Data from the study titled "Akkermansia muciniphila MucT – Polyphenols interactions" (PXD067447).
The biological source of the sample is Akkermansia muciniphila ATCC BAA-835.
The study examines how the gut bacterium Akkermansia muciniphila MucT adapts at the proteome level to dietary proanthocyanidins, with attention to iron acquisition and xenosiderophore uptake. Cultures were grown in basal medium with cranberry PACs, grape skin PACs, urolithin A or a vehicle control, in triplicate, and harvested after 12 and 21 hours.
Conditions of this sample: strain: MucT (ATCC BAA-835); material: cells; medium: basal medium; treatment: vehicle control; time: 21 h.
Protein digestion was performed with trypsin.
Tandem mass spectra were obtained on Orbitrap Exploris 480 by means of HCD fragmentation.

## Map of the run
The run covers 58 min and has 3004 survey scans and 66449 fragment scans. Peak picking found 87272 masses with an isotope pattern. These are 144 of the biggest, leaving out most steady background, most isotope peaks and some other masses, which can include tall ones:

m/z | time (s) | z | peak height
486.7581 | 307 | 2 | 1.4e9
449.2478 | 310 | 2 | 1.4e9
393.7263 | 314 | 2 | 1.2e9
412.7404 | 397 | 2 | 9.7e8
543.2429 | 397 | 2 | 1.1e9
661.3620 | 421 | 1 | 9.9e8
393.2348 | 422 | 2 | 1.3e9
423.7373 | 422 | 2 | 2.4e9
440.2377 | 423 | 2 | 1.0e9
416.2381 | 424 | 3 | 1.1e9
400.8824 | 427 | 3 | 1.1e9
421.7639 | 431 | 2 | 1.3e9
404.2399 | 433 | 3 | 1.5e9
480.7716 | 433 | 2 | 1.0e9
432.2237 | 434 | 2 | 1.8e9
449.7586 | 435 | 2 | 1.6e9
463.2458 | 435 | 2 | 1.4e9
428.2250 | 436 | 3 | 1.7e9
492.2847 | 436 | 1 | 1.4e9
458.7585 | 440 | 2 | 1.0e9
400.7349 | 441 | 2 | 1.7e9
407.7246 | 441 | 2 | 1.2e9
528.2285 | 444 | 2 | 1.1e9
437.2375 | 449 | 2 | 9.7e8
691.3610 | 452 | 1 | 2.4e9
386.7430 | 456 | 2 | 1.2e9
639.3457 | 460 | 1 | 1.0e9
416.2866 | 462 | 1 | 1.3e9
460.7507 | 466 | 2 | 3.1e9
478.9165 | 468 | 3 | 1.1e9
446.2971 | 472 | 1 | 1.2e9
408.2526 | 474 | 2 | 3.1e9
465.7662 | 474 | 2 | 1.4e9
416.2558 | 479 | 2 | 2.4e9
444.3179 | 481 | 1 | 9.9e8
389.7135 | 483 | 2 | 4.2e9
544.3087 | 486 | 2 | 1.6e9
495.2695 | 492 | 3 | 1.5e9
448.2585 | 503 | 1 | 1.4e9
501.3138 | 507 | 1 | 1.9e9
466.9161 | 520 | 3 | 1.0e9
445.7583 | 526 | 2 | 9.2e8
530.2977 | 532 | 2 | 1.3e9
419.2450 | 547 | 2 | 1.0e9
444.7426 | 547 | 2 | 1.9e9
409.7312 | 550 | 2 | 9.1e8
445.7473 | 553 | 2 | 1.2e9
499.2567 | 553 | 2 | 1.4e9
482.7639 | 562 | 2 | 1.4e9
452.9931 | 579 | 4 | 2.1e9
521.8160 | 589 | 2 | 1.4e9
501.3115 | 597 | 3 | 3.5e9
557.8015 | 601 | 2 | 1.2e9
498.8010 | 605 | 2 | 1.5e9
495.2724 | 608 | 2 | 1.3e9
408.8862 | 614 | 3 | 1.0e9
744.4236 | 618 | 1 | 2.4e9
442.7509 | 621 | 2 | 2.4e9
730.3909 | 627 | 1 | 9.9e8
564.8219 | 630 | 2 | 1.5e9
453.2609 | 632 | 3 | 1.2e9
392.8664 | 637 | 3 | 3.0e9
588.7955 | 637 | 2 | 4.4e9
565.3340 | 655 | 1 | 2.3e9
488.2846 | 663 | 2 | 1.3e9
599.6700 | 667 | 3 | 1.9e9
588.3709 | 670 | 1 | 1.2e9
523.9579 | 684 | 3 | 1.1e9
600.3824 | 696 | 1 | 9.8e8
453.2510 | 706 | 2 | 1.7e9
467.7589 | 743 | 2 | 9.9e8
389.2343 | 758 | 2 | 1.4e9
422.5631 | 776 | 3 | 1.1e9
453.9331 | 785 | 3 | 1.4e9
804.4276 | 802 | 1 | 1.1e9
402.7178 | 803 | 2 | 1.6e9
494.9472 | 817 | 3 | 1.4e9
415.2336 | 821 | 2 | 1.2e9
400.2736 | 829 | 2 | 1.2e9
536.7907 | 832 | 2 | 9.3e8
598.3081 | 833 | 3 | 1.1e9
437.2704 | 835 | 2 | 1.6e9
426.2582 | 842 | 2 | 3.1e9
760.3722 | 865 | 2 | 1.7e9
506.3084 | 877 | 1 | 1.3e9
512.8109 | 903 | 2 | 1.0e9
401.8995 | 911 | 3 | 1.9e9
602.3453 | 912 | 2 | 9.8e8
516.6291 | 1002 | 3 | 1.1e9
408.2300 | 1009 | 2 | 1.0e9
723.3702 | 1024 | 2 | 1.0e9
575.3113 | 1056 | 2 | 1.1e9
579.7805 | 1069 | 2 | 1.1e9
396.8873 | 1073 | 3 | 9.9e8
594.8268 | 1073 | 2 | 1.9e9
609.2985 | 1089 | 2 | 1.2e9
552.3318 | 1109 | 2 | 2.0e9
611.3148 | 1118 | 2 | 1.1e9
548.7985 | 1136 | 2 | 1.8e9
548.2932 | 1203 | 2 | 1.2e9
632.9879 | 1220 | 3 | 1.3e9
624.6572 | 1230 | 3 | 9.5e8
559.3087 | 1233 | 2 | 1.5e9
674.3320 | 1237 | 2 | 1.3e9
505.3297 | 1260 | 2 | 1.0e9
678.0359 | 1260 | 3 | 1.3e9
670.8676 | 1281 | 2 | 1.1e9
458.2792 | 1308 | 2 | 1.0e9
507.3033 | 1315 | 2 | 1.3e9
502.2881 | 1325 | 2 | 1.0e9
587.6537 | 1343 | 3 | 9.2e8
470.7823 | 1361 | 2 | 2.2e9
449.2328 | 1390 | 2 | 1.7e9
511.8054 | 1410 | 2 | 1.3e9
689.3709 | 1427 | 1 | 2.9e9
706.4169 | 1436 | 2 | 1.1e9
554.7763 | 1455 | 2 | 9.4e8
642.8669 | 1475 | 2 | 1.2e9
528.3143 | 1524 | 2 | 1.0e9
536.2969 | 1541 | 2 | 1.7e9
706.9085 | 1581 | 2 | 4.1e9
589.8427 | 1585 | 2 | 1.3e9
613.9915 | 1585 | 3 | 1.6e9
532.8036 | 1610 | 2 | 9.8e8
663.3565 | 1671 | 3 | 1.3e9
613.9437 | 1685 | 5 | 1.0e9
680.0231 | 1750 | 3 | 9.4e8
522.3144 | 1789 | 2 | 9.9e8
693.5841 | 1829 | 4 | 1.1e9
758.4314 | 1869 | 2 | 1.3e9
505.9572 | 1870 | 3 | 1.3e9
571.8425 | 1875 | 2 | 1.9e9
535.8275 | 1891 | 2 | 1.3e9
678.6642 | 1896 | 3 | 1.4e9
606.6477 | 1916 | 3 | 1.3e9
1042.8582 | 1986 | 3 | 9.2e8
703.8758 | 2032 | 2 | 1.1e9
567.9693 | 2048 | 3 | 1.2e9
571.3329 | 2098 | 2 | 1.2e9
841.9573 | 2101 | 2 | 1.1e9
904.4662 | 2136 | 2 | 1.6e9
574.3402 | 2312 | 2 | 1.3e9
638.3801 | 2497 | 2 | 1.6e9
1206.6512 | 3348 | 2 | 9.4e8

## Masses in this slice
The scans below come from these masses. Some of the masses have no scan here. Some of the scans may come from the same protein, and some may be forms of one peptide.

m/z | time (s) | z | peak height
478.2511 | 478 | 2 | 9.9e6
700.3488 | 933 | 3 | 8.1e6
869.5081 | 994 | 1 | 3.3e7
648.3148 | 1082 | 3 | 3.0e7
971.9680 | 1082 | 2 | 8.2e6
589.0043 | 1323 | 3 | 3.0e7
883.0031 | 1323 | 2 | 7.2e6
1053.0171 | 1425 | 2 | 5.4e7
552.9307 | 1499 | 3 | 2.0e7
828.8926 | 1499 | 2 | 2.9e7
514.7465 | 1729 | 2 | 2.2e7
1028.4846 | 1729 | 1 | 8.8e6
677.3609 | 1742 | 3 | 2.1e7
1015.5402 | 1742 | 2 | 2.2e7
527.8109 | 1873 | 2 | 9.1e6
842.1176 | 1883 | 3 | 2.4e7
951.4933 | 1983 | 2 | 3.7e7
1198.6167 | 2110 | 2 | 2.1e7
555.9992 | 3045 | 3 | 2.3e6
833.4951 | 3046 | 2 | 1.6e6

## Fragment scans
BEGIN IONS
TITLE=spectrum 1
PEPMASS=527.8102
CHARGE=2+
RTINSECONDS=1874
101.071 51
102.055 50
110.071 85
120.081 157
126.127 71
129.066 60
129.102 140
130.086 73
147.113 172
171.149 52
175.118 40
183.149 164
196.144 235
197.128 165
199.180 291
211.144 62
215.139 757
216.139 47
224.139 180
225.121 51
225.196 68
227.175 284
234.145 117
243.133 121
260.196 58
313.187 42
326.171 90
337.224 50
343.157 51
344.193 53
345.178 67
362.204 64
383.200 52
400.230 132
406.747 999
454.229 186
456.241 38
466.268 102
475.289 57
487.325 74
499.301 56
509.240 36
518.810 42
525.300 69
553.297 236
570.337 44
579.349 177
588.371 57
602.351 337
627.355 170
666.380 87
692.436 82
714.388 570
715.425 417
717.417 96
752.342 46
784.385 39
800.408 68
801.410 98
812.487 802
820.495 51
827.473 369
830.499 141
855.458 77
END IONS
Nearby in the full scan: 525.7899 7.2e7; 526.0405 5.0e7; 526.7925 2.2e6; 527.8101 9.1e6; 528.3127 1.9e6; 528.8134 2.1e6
Peak labels: 147.11 (y1), 260.20 (y2), 487.33 (y4), 602.35 (y5), 812.49 (y7), 406.75 (y7 2+), 243.13 (b2), 129.10 (y1-H2O), 130.09 (y1-NH3), 225.12 (b2-H2O), 102.06 (a1), 215.14 (a2), 518.81 (p-H2O 2+), 183.15 (internal IP-CO), 211.14 (internal IP), 326.17 (internal PLD), 454.23 (internal PLDQ), 456.24 (internal LDQV), 553.30 (internal PLDQV), 666.38 (internal PLDQVL), 101.07 (immonium Q)
Candidate: EIPLDQVLK
How sure: near certain
Competing matches: none in contention
Protein: DNA topoisomerase (Amuc_0898, B2UQJ6)

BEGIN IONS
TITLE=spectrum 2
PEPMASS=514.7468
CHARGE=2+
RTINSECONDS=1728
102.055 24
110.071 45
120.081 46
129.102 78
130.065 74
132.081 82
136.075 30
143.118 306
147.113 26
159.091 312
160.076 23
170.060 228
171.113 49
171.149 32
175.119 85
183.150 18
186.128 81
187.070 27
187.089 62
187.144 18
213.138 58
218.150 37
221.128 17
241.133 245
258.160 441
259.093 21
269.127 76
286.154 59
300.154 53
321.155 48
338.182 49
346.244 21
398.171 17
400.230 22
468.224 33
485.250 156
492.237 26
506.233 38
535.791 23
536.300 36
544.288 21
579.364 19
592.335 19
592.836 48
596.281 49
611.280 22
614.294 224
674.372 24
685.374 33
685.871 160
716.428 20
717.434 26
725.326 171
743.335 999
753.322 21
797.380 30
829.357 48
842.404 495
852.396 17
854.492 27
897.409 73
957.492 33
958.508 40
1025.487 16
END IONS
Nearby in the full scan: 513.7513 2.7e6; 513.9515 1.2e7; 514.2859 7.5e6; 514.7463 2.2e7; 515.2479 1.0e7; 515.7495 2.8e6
Peak labels: 175.12 (y1), 338.18 (y2), 485.25 (y3), 614.29 (y4), 743.34 (y5), 842.40 (y6), 286.15 (b2), 321.16 (y2-NH3), 468.22 (y3-NH3), 596.28 (y4-H2O), 725.33 (y5-H2O), 258.16 (a2), 506.23 (p-NH3 2+), 259.09 (internal EE), 102.06 (immonium E), 120.08 (immonium F), 136.08 (immonium Y), 159.09 (immonium W)
Candidate: WVEEFYR
How sure: near certain
Competing matches: none in contention
Protein: Disulfide bond chaperones of the HSP33 family-like protein (Amuc_1025, B2UQW6)

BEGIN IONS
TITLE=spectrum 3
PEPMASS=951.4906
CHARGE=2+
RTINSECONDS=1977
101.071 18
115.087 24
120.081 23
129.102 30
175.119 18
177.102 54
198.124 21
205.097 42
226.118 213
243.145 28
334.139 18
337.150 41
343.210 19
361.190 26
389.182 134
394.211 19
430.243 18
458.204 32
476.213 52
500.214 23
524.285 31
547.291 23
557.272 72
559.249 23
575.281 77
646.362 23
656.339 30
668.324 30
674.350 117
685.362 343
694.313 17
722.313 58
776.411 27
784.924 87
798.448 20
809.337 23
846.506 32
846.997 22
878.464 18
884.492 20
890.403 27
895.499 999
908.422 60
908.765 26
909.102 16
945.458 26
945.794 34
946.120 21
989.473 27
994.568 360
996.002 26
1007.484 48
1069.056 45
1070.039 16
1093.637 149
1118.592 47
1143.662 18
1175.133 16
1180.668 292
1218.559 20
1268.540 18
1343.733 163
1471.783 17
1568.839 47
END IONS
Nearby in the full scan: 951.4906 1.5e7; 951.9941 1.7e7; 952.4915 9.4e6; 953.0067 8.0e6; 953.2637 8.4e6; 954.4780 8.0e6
Peak labels: 175.12 (y1), 343.21 (y3), 430.24 (y4), 685.36 (y7), 798.45 (y8), 895.50 (y9), 994.57 (y10), 1093.64 (y11), 1180.67 (y12), 1343.73 (y13), 1471.78 (y14), 1568.84 (y15), 784.92 (y15 2+), 205.10 (b2), 334.14 (b3), 559.25 (b5), 722.31 (b6), 908.42 (b8), 1007.48 (b9), 776.41 (y15-NH3 2+), 890.40 (b8-H2O), 989.47 (b9-H2O), 177.10 (a2), 198.12 (internal PQ-CO), 226.12 (internal PQ), 389.18 (internal PQY), 476.21 (internal PQYS), 575.28 (internal PQYSV), 674.35 (internal PQYSVV), 101.07 (immonium Q), 120.08 (immonium F)
Candidate: GFEPQYSVVPIPGTSPAR
How sure: near certain
Competing matches: none in contention
Protein: Disulfide bond chaperones of the HSP33 family-like protein (Amuc_1025, B2UQW6)

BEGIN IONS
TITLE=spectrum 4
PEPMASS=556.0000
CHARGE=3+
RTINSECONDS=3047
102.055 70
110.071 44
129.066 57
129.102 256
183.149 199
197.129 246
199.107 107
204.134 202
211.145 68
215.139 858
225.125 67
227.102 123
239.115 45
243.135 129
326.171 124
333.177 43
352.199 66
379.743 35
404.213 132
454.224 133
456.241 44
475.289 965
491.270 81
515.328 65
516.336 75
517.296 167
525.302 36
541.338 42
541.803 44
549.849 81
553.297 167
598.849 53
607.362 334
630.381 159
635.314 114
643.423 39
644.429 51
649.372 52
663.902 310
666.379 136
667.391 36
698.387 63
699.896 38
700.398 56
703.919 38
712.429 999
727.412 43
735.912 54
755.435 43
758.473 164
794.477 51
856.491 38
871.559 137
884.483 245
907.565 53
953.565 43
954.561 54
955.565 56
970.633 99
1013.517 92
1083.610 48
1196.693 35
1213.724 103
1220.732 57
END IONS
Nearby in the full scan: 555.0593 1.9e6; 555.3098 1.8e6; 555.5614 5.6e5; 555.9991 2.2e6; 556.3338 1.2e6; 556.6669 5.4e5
Against scan 1, this peptide measures about 611.37 Da heavier. Recurring here: scan 1's b2. Shifted by that mass, divided by the ion's charge: that scan's y1 to 758.47 (y7 here), y2 to 871.56 (y8 here), y5 to 1213.72 (y11 here), y7 2+ to 712.43 (y13 2+ here).
Peak labels: 204.13 (y2), 333.18 (y3), 404.21 (y4), 517.30 (y5), 630.38 (y6), 758.47 (y7), 379.74 (y7 2+), 871.56 (y8), 970.63 (y9), 549.85 (y10 2+), 1213.72 (y11), 607.36 (y11 2+), 663.90 (y12 2+), 712.43 (y13 2+), 475.29 (y13 3+), 243.14 (b2), 129.10 (y1-H2O), 541.34 (y10-NH3 2+), 1196.69 (y11-NH3), 598.85 (y11-NH3 2+), 703.92 (y13-NH3 2+), 225.13 (b2-H2O), 102.06 (a1), 215.14 (a2), 183.15 (internal IP-CO), 211.15 (internal IP), 326.17 (internal PLD), 553.30 (internal PLDQV), 666.38 (internal PLDQVL)
Candidate: EIPLDQVLKILAEGK
How sure: near certain
Competing matches: none in contention
Protein: DNA topoisomerase (Amuc_0898, B2UQJ6)
Likely also present: HTLPEGLATTLEYFKGILGR, charge 4, m/z 554.81; its peaks: 239.12 (b2), 352.20 (b3), 515.33 (y5), 635.31 (b6), 643.42 (y6)

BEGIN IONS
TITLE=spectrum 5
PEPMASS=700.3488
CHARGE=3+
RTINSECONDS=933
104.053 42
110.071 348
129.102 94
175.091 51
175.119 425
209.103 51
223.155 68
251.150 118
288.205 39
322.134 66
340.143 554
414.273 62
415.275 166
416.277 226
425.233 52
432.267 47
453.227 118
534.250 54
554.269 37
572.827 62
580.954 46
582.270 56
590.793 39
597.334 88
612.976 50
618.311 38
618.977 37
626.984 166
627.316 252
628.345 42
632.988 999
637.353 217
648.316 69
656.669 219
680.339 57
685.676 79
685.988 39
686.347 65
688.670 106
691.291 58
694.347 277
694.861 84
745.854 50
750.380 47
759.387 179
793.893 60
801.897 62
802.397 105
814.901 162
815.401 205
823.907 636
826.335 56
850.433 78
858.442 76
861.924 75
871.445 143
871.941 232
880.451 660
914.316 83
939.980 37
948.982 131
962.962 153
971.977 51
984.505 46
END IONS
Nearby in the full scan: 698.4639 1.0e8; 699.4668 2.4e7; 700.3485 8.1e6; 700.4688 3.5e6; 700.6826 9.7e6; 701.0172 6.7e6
Peak labels: 175.12 (y1), 432.27 (y3), 572.83 (y9 2+), 637.35 (y10 2+), 694.86 (y11 2+), 759.39 (y12 2+), 823.91 (y13 2+), 880.45 (y14 2+), 948.98 (y15 2+), 632.99 (y15 3+), 984.51 (y16 2+), 656.67 (y16 3+), 340.14 (b3), 453.23 (b4), 582.27 (b5), 826.34 (b7), 962.96 (b16 2+), 628.35 (y10-H2O 2+), 686.35 (y11-NH3 2+), 750.38 (y12-H2O 2+), 814.90 (y13-H2O 2+), 815.40 (y13-NH3 2+), 871.45 (y14-H2O 2+), 871.94 (y14-NH3 2+), 939.98 (y15-H2O 2+), 322.13 (b3-H2O), 175.09 (a2), 425.23 (a4), 694.35 (p-H2O 3+), 209.10 (internal AH), 223.16 (internal HL-CO), 251.15 (internal HL), 104.05 (immonium M), 110.07 (immonium H)
Candidate: MAHLEEDENTRVLETRR
How sure: near certain
Competing matches: none in contention
Protein: Disulfide bond chaperones of the HSP33 family-like protein (Amuc_1025, B2UQW6)

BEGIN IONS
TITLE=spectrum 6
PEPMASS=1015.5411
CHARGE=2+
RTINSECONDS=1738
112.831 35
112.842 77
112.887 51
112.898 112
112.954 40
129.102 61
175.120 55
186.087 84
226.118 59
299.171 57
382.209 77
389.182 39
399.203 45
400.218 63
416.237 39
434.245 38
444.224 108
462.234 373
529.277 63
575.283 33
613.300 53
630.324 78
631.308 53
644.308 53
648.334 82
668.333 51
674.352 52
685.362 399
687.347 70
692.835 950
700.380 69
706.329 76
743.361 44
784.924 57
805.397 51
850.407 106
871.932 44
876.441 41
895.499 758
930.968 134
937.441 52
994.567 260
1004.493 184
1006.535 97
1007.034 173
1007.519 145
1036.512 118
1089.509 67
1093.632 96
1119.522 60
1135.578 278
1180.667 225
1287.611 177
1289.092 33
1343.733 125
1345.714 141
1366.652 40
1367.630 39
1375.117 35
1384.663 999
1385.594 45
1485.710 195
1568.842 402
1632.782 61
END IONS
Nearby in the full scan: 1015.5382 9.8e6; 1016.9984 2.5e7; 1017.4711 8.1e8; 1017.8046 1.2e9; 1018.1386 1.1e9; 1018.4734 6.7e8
Compared with scan 3, this peptide measures about 128.10 Da heavier. The peaks in common include that scan's y7, y9, y10, y11, y12, y13, y15 and y15 2+. Shifted by that mass: that scan's b3 to 462.23 (b4 here), b5 to 687.35 (b6 here), b6 to 850.41 (b7 here), b8 to 1036.51 (b9 here), b9 to 1135.58 (b10 here).
Peak labels: 175.12 (y1), 685.36 (y7), 895.50 (y9), 994.57 (y10), 1093.63 (y11), 1180.67 (y12), 1343.73 (y13), 1568.84 (y15), 784.92 (y15 2+), 462.23 (b4), 687.35 (b6), 850.41 (b7), 937.44 (b8), 1036.51 (b9), 1135.58 (b10), 1345.71 (b12), 668.33 (y7-NH3), 444.22 (b4-H2O), 1006.54 (p-H2O 2+), 1007.03 (p-NH3 2+), 226.12 (internal PQ), 389.18 (internal PQY), 575.28 (internal PQYSV), 674.35 (internal PQYSVV)
Candidate: KGFEPQYSVVPIPGTSPAR
How sure: very likely
Competing matches: none in contention
Protein: Disulfide bond chaperones of the HSP33 family-like protein (Amuc_1025, B2UQW6)

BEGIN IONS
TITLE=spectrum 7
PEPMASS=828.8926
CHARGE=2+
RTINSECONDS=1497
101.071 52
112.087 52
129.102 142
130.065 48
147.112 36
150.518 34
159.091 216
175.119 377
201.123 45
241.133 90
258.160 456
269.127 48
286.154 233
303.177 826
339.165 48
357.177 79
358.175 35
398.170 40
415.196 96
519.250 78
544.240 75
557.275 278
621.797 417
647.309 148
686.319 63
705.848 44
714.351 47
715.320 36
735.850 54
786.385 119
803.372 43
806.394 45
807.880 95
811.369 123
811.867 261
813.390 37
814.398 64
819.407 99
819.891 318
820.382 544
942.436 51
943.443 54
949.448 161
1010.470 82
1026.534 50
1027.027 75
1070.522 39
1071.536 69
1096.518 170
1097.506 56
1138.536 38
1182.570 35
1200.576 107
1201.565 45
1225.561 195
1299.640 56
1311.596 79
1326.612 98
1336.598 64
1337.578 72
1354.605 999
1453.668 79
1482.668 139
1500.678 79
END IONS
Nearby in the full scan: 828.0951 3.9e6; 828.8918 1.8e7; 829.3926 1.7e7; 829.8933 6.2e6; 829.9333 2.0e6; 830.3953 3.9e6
Peak labels: 175.12 (y1), 303.18 (y2), 519.25 (y4), 647.31 (y5), 557.28 (y8 2+), 621.80 (y9 2+), 686.32 (y10 2+), 735.85 (y11 2+), 286.15 (b2), 415.20 (b3), 544.24 (b4), 1010.47 (b7), 1138.54 (b8), 1225.56 (b9), 1354.61 (b10), 1482.67 (b11), 786.39 (y6-NH3), 949.45 (y7-NH3), 1096.52 (y8-NH3), 1453.67 (y11-NH3), 1336.60 (b10-H2O), 1337.58 (b10-NH3), 258.16 (a2), 1326.61 (a10), 819.89 (p-H2O 2+), 820.38 (p-NH3 2+), 101.07 (immonium Q), 112.09 (immonium R-NH3), 159.09 (immonium W)
Candidate: WVEEFYRQSEQR
How sure: near certain
Competing matches: none in contention
Protein: Disulfide bond chaperones of the HSP33 family-like protein (Amuc_1025, B2UQW6)

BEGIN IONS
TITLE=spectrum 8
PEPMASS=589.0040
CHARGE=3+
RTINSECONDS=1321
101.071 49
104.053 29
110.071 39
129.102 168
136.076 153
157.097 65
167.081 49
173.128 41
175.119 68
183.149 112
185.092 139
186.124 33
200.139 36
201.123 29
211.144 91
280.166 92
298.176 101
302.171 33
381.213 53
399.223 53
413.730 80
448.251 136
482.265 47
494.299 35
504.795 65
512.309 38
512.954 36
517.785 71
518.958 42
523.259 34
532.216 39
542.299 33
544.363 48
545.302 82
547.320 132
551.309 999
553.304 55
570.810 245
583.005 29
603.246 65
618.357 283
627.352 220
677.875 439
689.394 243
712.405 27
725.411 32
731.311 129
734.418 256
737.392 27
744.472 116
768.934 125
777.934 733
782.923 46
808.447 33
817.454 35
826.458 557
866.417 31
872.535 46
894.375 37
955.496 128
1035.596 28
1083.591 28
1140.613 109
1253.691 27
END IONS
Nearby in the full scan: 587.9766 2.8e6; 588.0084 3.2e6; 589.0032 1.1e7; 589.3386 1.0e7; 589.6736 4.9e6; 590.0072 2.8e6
Peak labels: 175.12 (y1), 448.25 (y4), 547.32 (y5), 618.36 (y6), 689.39 (y7), 826.46 (y8), 413.73 (y8 2+), 955.50 (y9), 1083.59 (y10), 542.30 (y10 2+), 1140.61 (y11), 570.81 (y11 2+), 1253.69 (y12), 627.35 (y12 2+), 677.88 (y13 2+), 734.42 (y14 2+), 777.93 (y15 2+), 518.96 (y15 3+), 551.31 (y16 3+), 211.14 (b2), 298.18 (b3), 512.31 (b5), 808.45 (y8-H2O), 725.41 (y14-H2O 2+), 768.93 (y15-H2O 2+), 817.45 (y16-H2O 2+), 280.17 (b3-H2O), 494.30 (b5-H2O), 183.15 (a2), 583.01 (p-H2O 3+), 157.10 (internal PS-CO), 167.08 (internal PS-H2O), 173.13 (internal SL-CO), 185.09 (internal PS), 186.12 (internal GK), 201.12 (internal SL), 302.17 (internal SLT), 399.22 (internal PSLT), 110.07 (immonium H)
Candidate: IPSLTLGKEHAAVSVSR
How sure: near certain
Competing matches: none in contention
Protein: DNA topoisomerase (Amuc_0898, B2UQJ6)

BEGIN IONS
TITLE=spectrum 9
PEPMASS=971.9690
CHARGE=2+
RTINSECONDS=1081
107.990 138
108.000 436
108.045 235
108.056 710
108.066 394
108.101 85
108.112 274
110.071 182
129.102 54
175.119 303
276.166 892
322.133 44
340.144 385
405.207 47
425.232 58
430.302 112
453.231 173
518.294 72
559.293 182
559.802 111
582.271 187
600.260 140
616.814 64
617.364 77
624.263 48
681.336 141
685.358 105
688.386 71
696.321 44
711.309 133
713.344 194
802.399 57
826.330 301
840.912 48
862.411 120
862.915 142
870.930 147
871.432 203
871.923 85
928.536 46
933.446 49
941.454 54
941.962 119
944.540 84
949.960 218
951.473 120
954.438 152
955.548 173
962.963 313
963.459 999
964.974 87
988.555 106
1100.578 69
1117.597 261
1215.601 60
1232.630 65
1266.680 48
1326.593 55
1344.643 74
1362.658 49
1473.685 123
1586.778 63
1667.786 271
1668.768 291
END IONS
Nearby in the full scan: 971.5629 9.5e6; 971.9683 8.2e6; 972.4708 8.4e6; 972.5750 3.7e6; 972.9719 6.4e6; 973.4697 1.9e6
Compared with scan 5, the neutral mass is about 156.10 Da lighter. The peaks in common include scan 5's b3, b4, b5, b7 and y1. Shifted by that mass, divided by the ion's charge: that scan's y3 to 276.17 (y2 here), y11 2+ to 616.81 (y10 2+ here), y12 2+ to 681.34 (y11 2+ here), y14 2+ to 802.40 (y13 2+ here), y15 2+ to 870.93 (y14 2+ here).
Peak labels: 175.12 (y1), 276.17 (y2), 405.21 (y3), 518.29 (y4), 617.36 (y5), 988.56 (y8), 1117.60 (y9), 1232.63 (y10), 616.81 (y10 2+), 681.34 (y11 2+), 802.40 (y13 2+), 870.93 (y14 2+), 340.14 (b3), 453.23 (b4), 582.27 (b5), 711.31 (b6), 826.33 (b7), 1326.59 (b11), 1667.79 (b14), 1100.58 (y9-NH3), 1215.60 (y10-NH3), 1344.64 (y11-NH3), 1473.69 (y12-NH3), 1586.78 (y13-NH3), 862.41 (y14-NH3 2+), 322.13 (b3-H2O), 425.23 (a4), 962.96 (p-H2O 2+), 963.46 (p-NH3 2+), 110.07 (immonium H), 862.92 (y14-NH3 2+ M+1), 871.43 (y14 2+ M+1)
Candidate: MAHLEEDENTRVLETR
How sure: near certain
Competing matches: none in contention
Protein: Disulfide bond chaperones of the HSP33 family-like protein (Amuc_1025, B2UQW6)

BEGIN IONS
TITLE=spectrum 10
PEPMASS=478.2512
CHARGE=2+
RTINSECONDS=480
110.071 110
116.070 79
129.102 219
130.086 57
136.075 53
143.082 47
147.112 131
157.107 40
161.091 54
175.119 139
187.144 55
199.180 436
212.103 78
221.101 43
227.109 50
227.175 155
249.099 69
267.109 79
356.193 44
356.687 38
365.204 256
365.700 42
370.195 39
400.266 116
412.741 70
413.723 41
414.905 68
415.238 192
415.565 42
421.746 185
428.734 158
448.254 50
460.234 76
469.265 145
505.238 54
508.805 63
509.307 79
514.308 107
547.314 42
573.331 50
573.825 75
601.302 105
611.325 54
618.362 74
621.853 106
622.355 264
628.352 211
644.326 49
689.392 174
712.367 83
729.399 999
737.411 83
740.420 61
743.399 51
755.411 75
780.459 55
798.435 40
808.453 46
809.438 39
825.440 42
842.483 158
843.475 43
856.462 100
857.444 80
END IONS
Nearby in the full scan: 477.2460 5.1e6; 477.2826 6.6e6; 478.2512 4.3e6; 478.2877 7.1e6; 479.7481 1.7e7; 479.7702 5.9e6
Compared with scan 8, the neutral mass is about 809.50 Da lighter. Shared peaks include scan 8's y1, y4, y5, y6, y7 and y8 2+.
Peak labels: 175.12 (y1), 448.25 (y4), 547.31 (y5), 618.36 (y6), 689.39 (y7), 413.72 (y8 2+), 267.11 (b2), 157.11 (y1-H2O), 808.45 (y8-H2O), 809.44 (y8-NH3), 249.10 (b2-H2O), 110.07 (immonium H)
Candidate: EHAAVSVSR
How sure: very likely
Competing matches: none in contention
Protein: DNA topoisomerase (Amuc_0898, B2UQJ6)

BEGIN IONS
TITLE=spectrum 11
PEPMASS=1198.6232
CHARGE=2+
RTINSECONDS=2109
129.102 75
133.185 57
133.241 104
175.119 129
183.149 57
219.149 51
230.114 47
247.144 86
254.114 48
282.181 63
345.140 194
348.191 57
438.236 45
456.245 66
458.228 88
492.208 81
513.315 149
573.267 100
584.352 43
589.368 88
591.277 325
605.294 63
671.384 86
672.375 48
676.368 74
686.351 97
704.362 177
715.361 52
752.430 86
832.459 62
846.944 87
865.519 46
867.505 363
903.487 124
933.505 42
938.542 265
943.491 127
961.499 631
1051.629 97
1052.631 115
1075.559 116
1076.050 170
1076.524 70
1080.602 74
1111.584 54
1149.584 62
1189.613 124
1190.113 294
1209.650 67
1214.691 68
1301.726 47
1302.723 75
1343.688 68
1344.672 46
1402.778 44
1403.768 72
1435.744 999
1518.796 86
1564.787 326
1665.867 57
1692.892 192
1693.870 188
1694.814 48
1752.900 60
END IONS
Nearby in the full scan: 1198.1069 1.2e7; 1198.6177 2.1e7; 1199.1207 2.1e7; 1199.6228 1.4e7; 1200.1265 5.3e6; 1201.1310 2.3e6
Peak labels: 175.12 (y1), 589.37 (y5), 752.43 (y6), 865.52 (y7), 1080.60 (y9), 1209.65 (y10), 1435.74 (y12), 1564.79 (y13), 1692.89 (y14), 846.94 (y14 2+), 903.49 (y15 2+), 1075.56 (y18 2+), 247.14 (b2), 348.19 (b3), 591.28 (b5), 704.36 (b6), 832.46 (b7), 961.50 (b8), 573.27 (b5-H2O), 686.35 (b6-H2O), 943.49 (b8-H2O), 219.15 (a2), 676.37 (a6), 933.51 (a8), 1189.61 (p-H2O 2+), 1190.11 (p-NH3 2+), 230.11 (internal TQ), 345.14 (internal TQD), 458.23 (internal TQDI), 492.21 (internal FTQD)
Candidate: VFTQDIKEPEENTLYSTLLR
How sure: near certain
Competing matches: none in contention
Protein: Disulfide bond chaperones of the HSP33 family-like protein (Amuc_1025, B2UQW6)
Likely also present: SSPIASTSFDTSYIAPVSAPAGLR, charge 2, m/z 1198.10; its peaks: 456.25 (b5), 513.32 (y5), 584.35 (y6), 671.38 (y7), 867.51 (y9), 938.54 (y10), 1051.63 (y11), 1214.69 (y12), 1301.73 (y13), 1402.78 (y14)

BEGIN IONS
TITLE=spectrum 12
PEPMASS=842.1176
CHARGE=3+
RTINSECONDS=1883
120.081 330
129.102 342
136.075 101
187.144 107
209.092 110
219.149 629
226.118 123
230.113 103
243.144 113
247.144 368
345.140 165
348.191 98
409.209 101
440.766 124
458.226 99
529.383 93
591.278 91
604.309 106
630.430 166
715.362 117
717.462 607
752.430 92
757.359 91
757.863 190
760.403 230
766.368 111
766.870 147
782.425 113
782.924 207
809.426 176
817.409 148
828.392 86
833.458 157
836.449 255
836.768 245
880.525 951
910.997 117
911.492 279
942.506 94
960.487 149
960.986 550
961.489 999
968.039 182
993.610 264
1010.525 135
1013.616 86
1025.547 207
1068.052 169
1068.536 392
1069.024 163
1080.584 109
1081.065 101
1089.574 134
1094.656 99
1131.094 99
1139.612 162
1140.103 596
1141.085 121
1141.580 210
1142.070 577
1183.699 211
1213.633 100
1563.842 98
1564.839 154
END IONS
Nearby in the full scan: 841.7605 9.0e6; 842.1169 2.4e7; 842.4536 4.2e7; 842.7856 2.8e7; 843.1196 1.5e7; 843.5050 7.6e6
Compared with scan 11, the neutral mass is about 128.10 Da heavier. Recurring here: scan 11's b2, b3 and b5. Moved by the same mass, divided by the ion's charge: that scan's y5 to 717.46 (y6 here), y6 to 880.53 (y7 here), y7 to 993.61 (y8 here), y12 to 1563.84 (y13 here), y14 2+ to 911.00 (y15 2+ here).
Peak labels: 529.38 (y4), 630.43 (y5), 717.46 (y6), 880.53 (y7), 440.77 (y7 2+), 993.61 (y8), 1094.66 (y9), 1563.84 (y13), 782.43 (y13 2+), 911.00 (y15 2+), 247.14 (b2), 348.19 (b3), 591.28 (b5), 766.37 (b13 2+), 129.10 (y1-H2O), 1131.09 (y19-NH3 2+), 757.36 (b13-H2O 2+), 219.15 (a2), 230.11 (internal TQ), 345.14 (internal TQD), 458.23 (internal TQDI), 120.08 (immonium F), 136.08 (immonium Y), 766.87 (b13 2+ M+1), 782.92 (y13 2+ M+1), 1564.84 (y13 M+1)
Candidate: VFTQDIKEPEENTLYSTLLRK
How sure: near certain
Competing matches: none in contention
Protein: Disulfide bond chaperones of the HSP33 family-like protein (Amuc_1025, B2UQW6)

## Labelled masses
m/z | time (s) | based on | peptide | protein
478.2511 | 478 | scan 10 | EHAAVSVSR | DNA topoisomerase (B2UQJ6)
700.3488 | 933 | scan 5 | MAHLEEDENTRVLETRR | Disulfide bond chaperones of the HSP33 family-like protein (B2UQW6)
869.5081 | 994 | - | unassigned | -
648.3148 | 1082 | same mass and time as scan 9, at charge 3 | MAHLEEDENTRVLETR | Disulfide bond chaperones of the HSP33 family-like protein (B2UQW6)
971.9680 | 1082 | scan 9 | MAHLEEDENTRVLETR | Disulfide bond chaperones of the HSP33 family-like protein (B2UQW6)
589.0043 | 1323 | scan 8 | IPSLTLGKEHAAVSVSR | DNA topoisomerase (B2UQJ6)
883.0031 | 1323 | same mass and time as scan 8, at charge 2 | IPSLTLGKEHAAVSVSR | DNA topoisomerase (B2UQJ6)
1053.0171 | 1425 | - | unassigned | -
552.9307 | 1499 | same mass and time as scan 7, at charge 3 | WVEEFYRQSEQR | Disulfide bond chaperones of the HSP33 family-like protein (B2UQW6)
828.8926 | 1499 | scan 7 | WVEEFYRQSEQR | Disulfide bond chaperones of the HSP33 family-like protein (B2UQW6)
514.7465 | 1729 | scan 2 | WVEEFYR | Disulfide bond chaperones of the HSP33 family-like protein (B2UQW6)
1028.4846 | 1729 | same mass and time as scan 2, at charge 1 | WVEEFYR | Disulfide bond chaperones of the HSP33 family-like protein (B2UQW6)
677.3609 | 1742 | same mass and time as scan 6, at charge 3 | KGFEPQYSVVPIPGTSPAR | Disulfide bond chaperones of the HSP33 family-like protein (B2UQW6)
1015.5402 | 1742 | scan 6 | KGFEPQYSVVPIPGTSPAR | Disulfide bond chaperones of the HSP33 family-like protein (B2UQW6)
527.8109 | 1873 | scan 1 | EIPLDQVLK | DNA topoisomerase (B2UQJ6)
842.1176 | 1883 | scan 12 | VFTQDIKEPEENTLYSTLLRK | Disulfide bond chaperones of the HSP33 family-like protein (B2UQW6)
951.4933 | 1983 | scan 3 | GFEPQYSVVPIPGTSPAR | Disulfide bond chaperones of the HSP33 family-like protein (B2UQW6)
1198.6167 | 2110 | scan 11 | VFTQDIKEPEENTLYSTLLR | Disulfide bond chaperones of the HSP33 family-like protein (B2UQW6)
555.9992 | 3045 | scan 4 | EIPLDQVLKILAEGK | DNA topoisomerase (B2UQJ6)
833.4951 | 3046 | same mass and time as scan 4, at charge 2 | EIPLDQVLKILAEGK | DNA topoisomerase (B2UQJ6)

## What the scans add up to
- Scans 1, 4, 8 and 10: 4 peptides of DNA topoisomerase (Amuc_0898, B2UQJ6). These scans cover residues 753-769 and 775-789 of its 869 residues.
- Scans 2, 3, 5, 6, 7, 9, 11 and 12: 8 peptides of Disulfide bond chaperones of the HSP33 family-like protein (Amuc_1025, B2UQW6). These scans cover residues 104-154 and 188-204 of its 257 residues.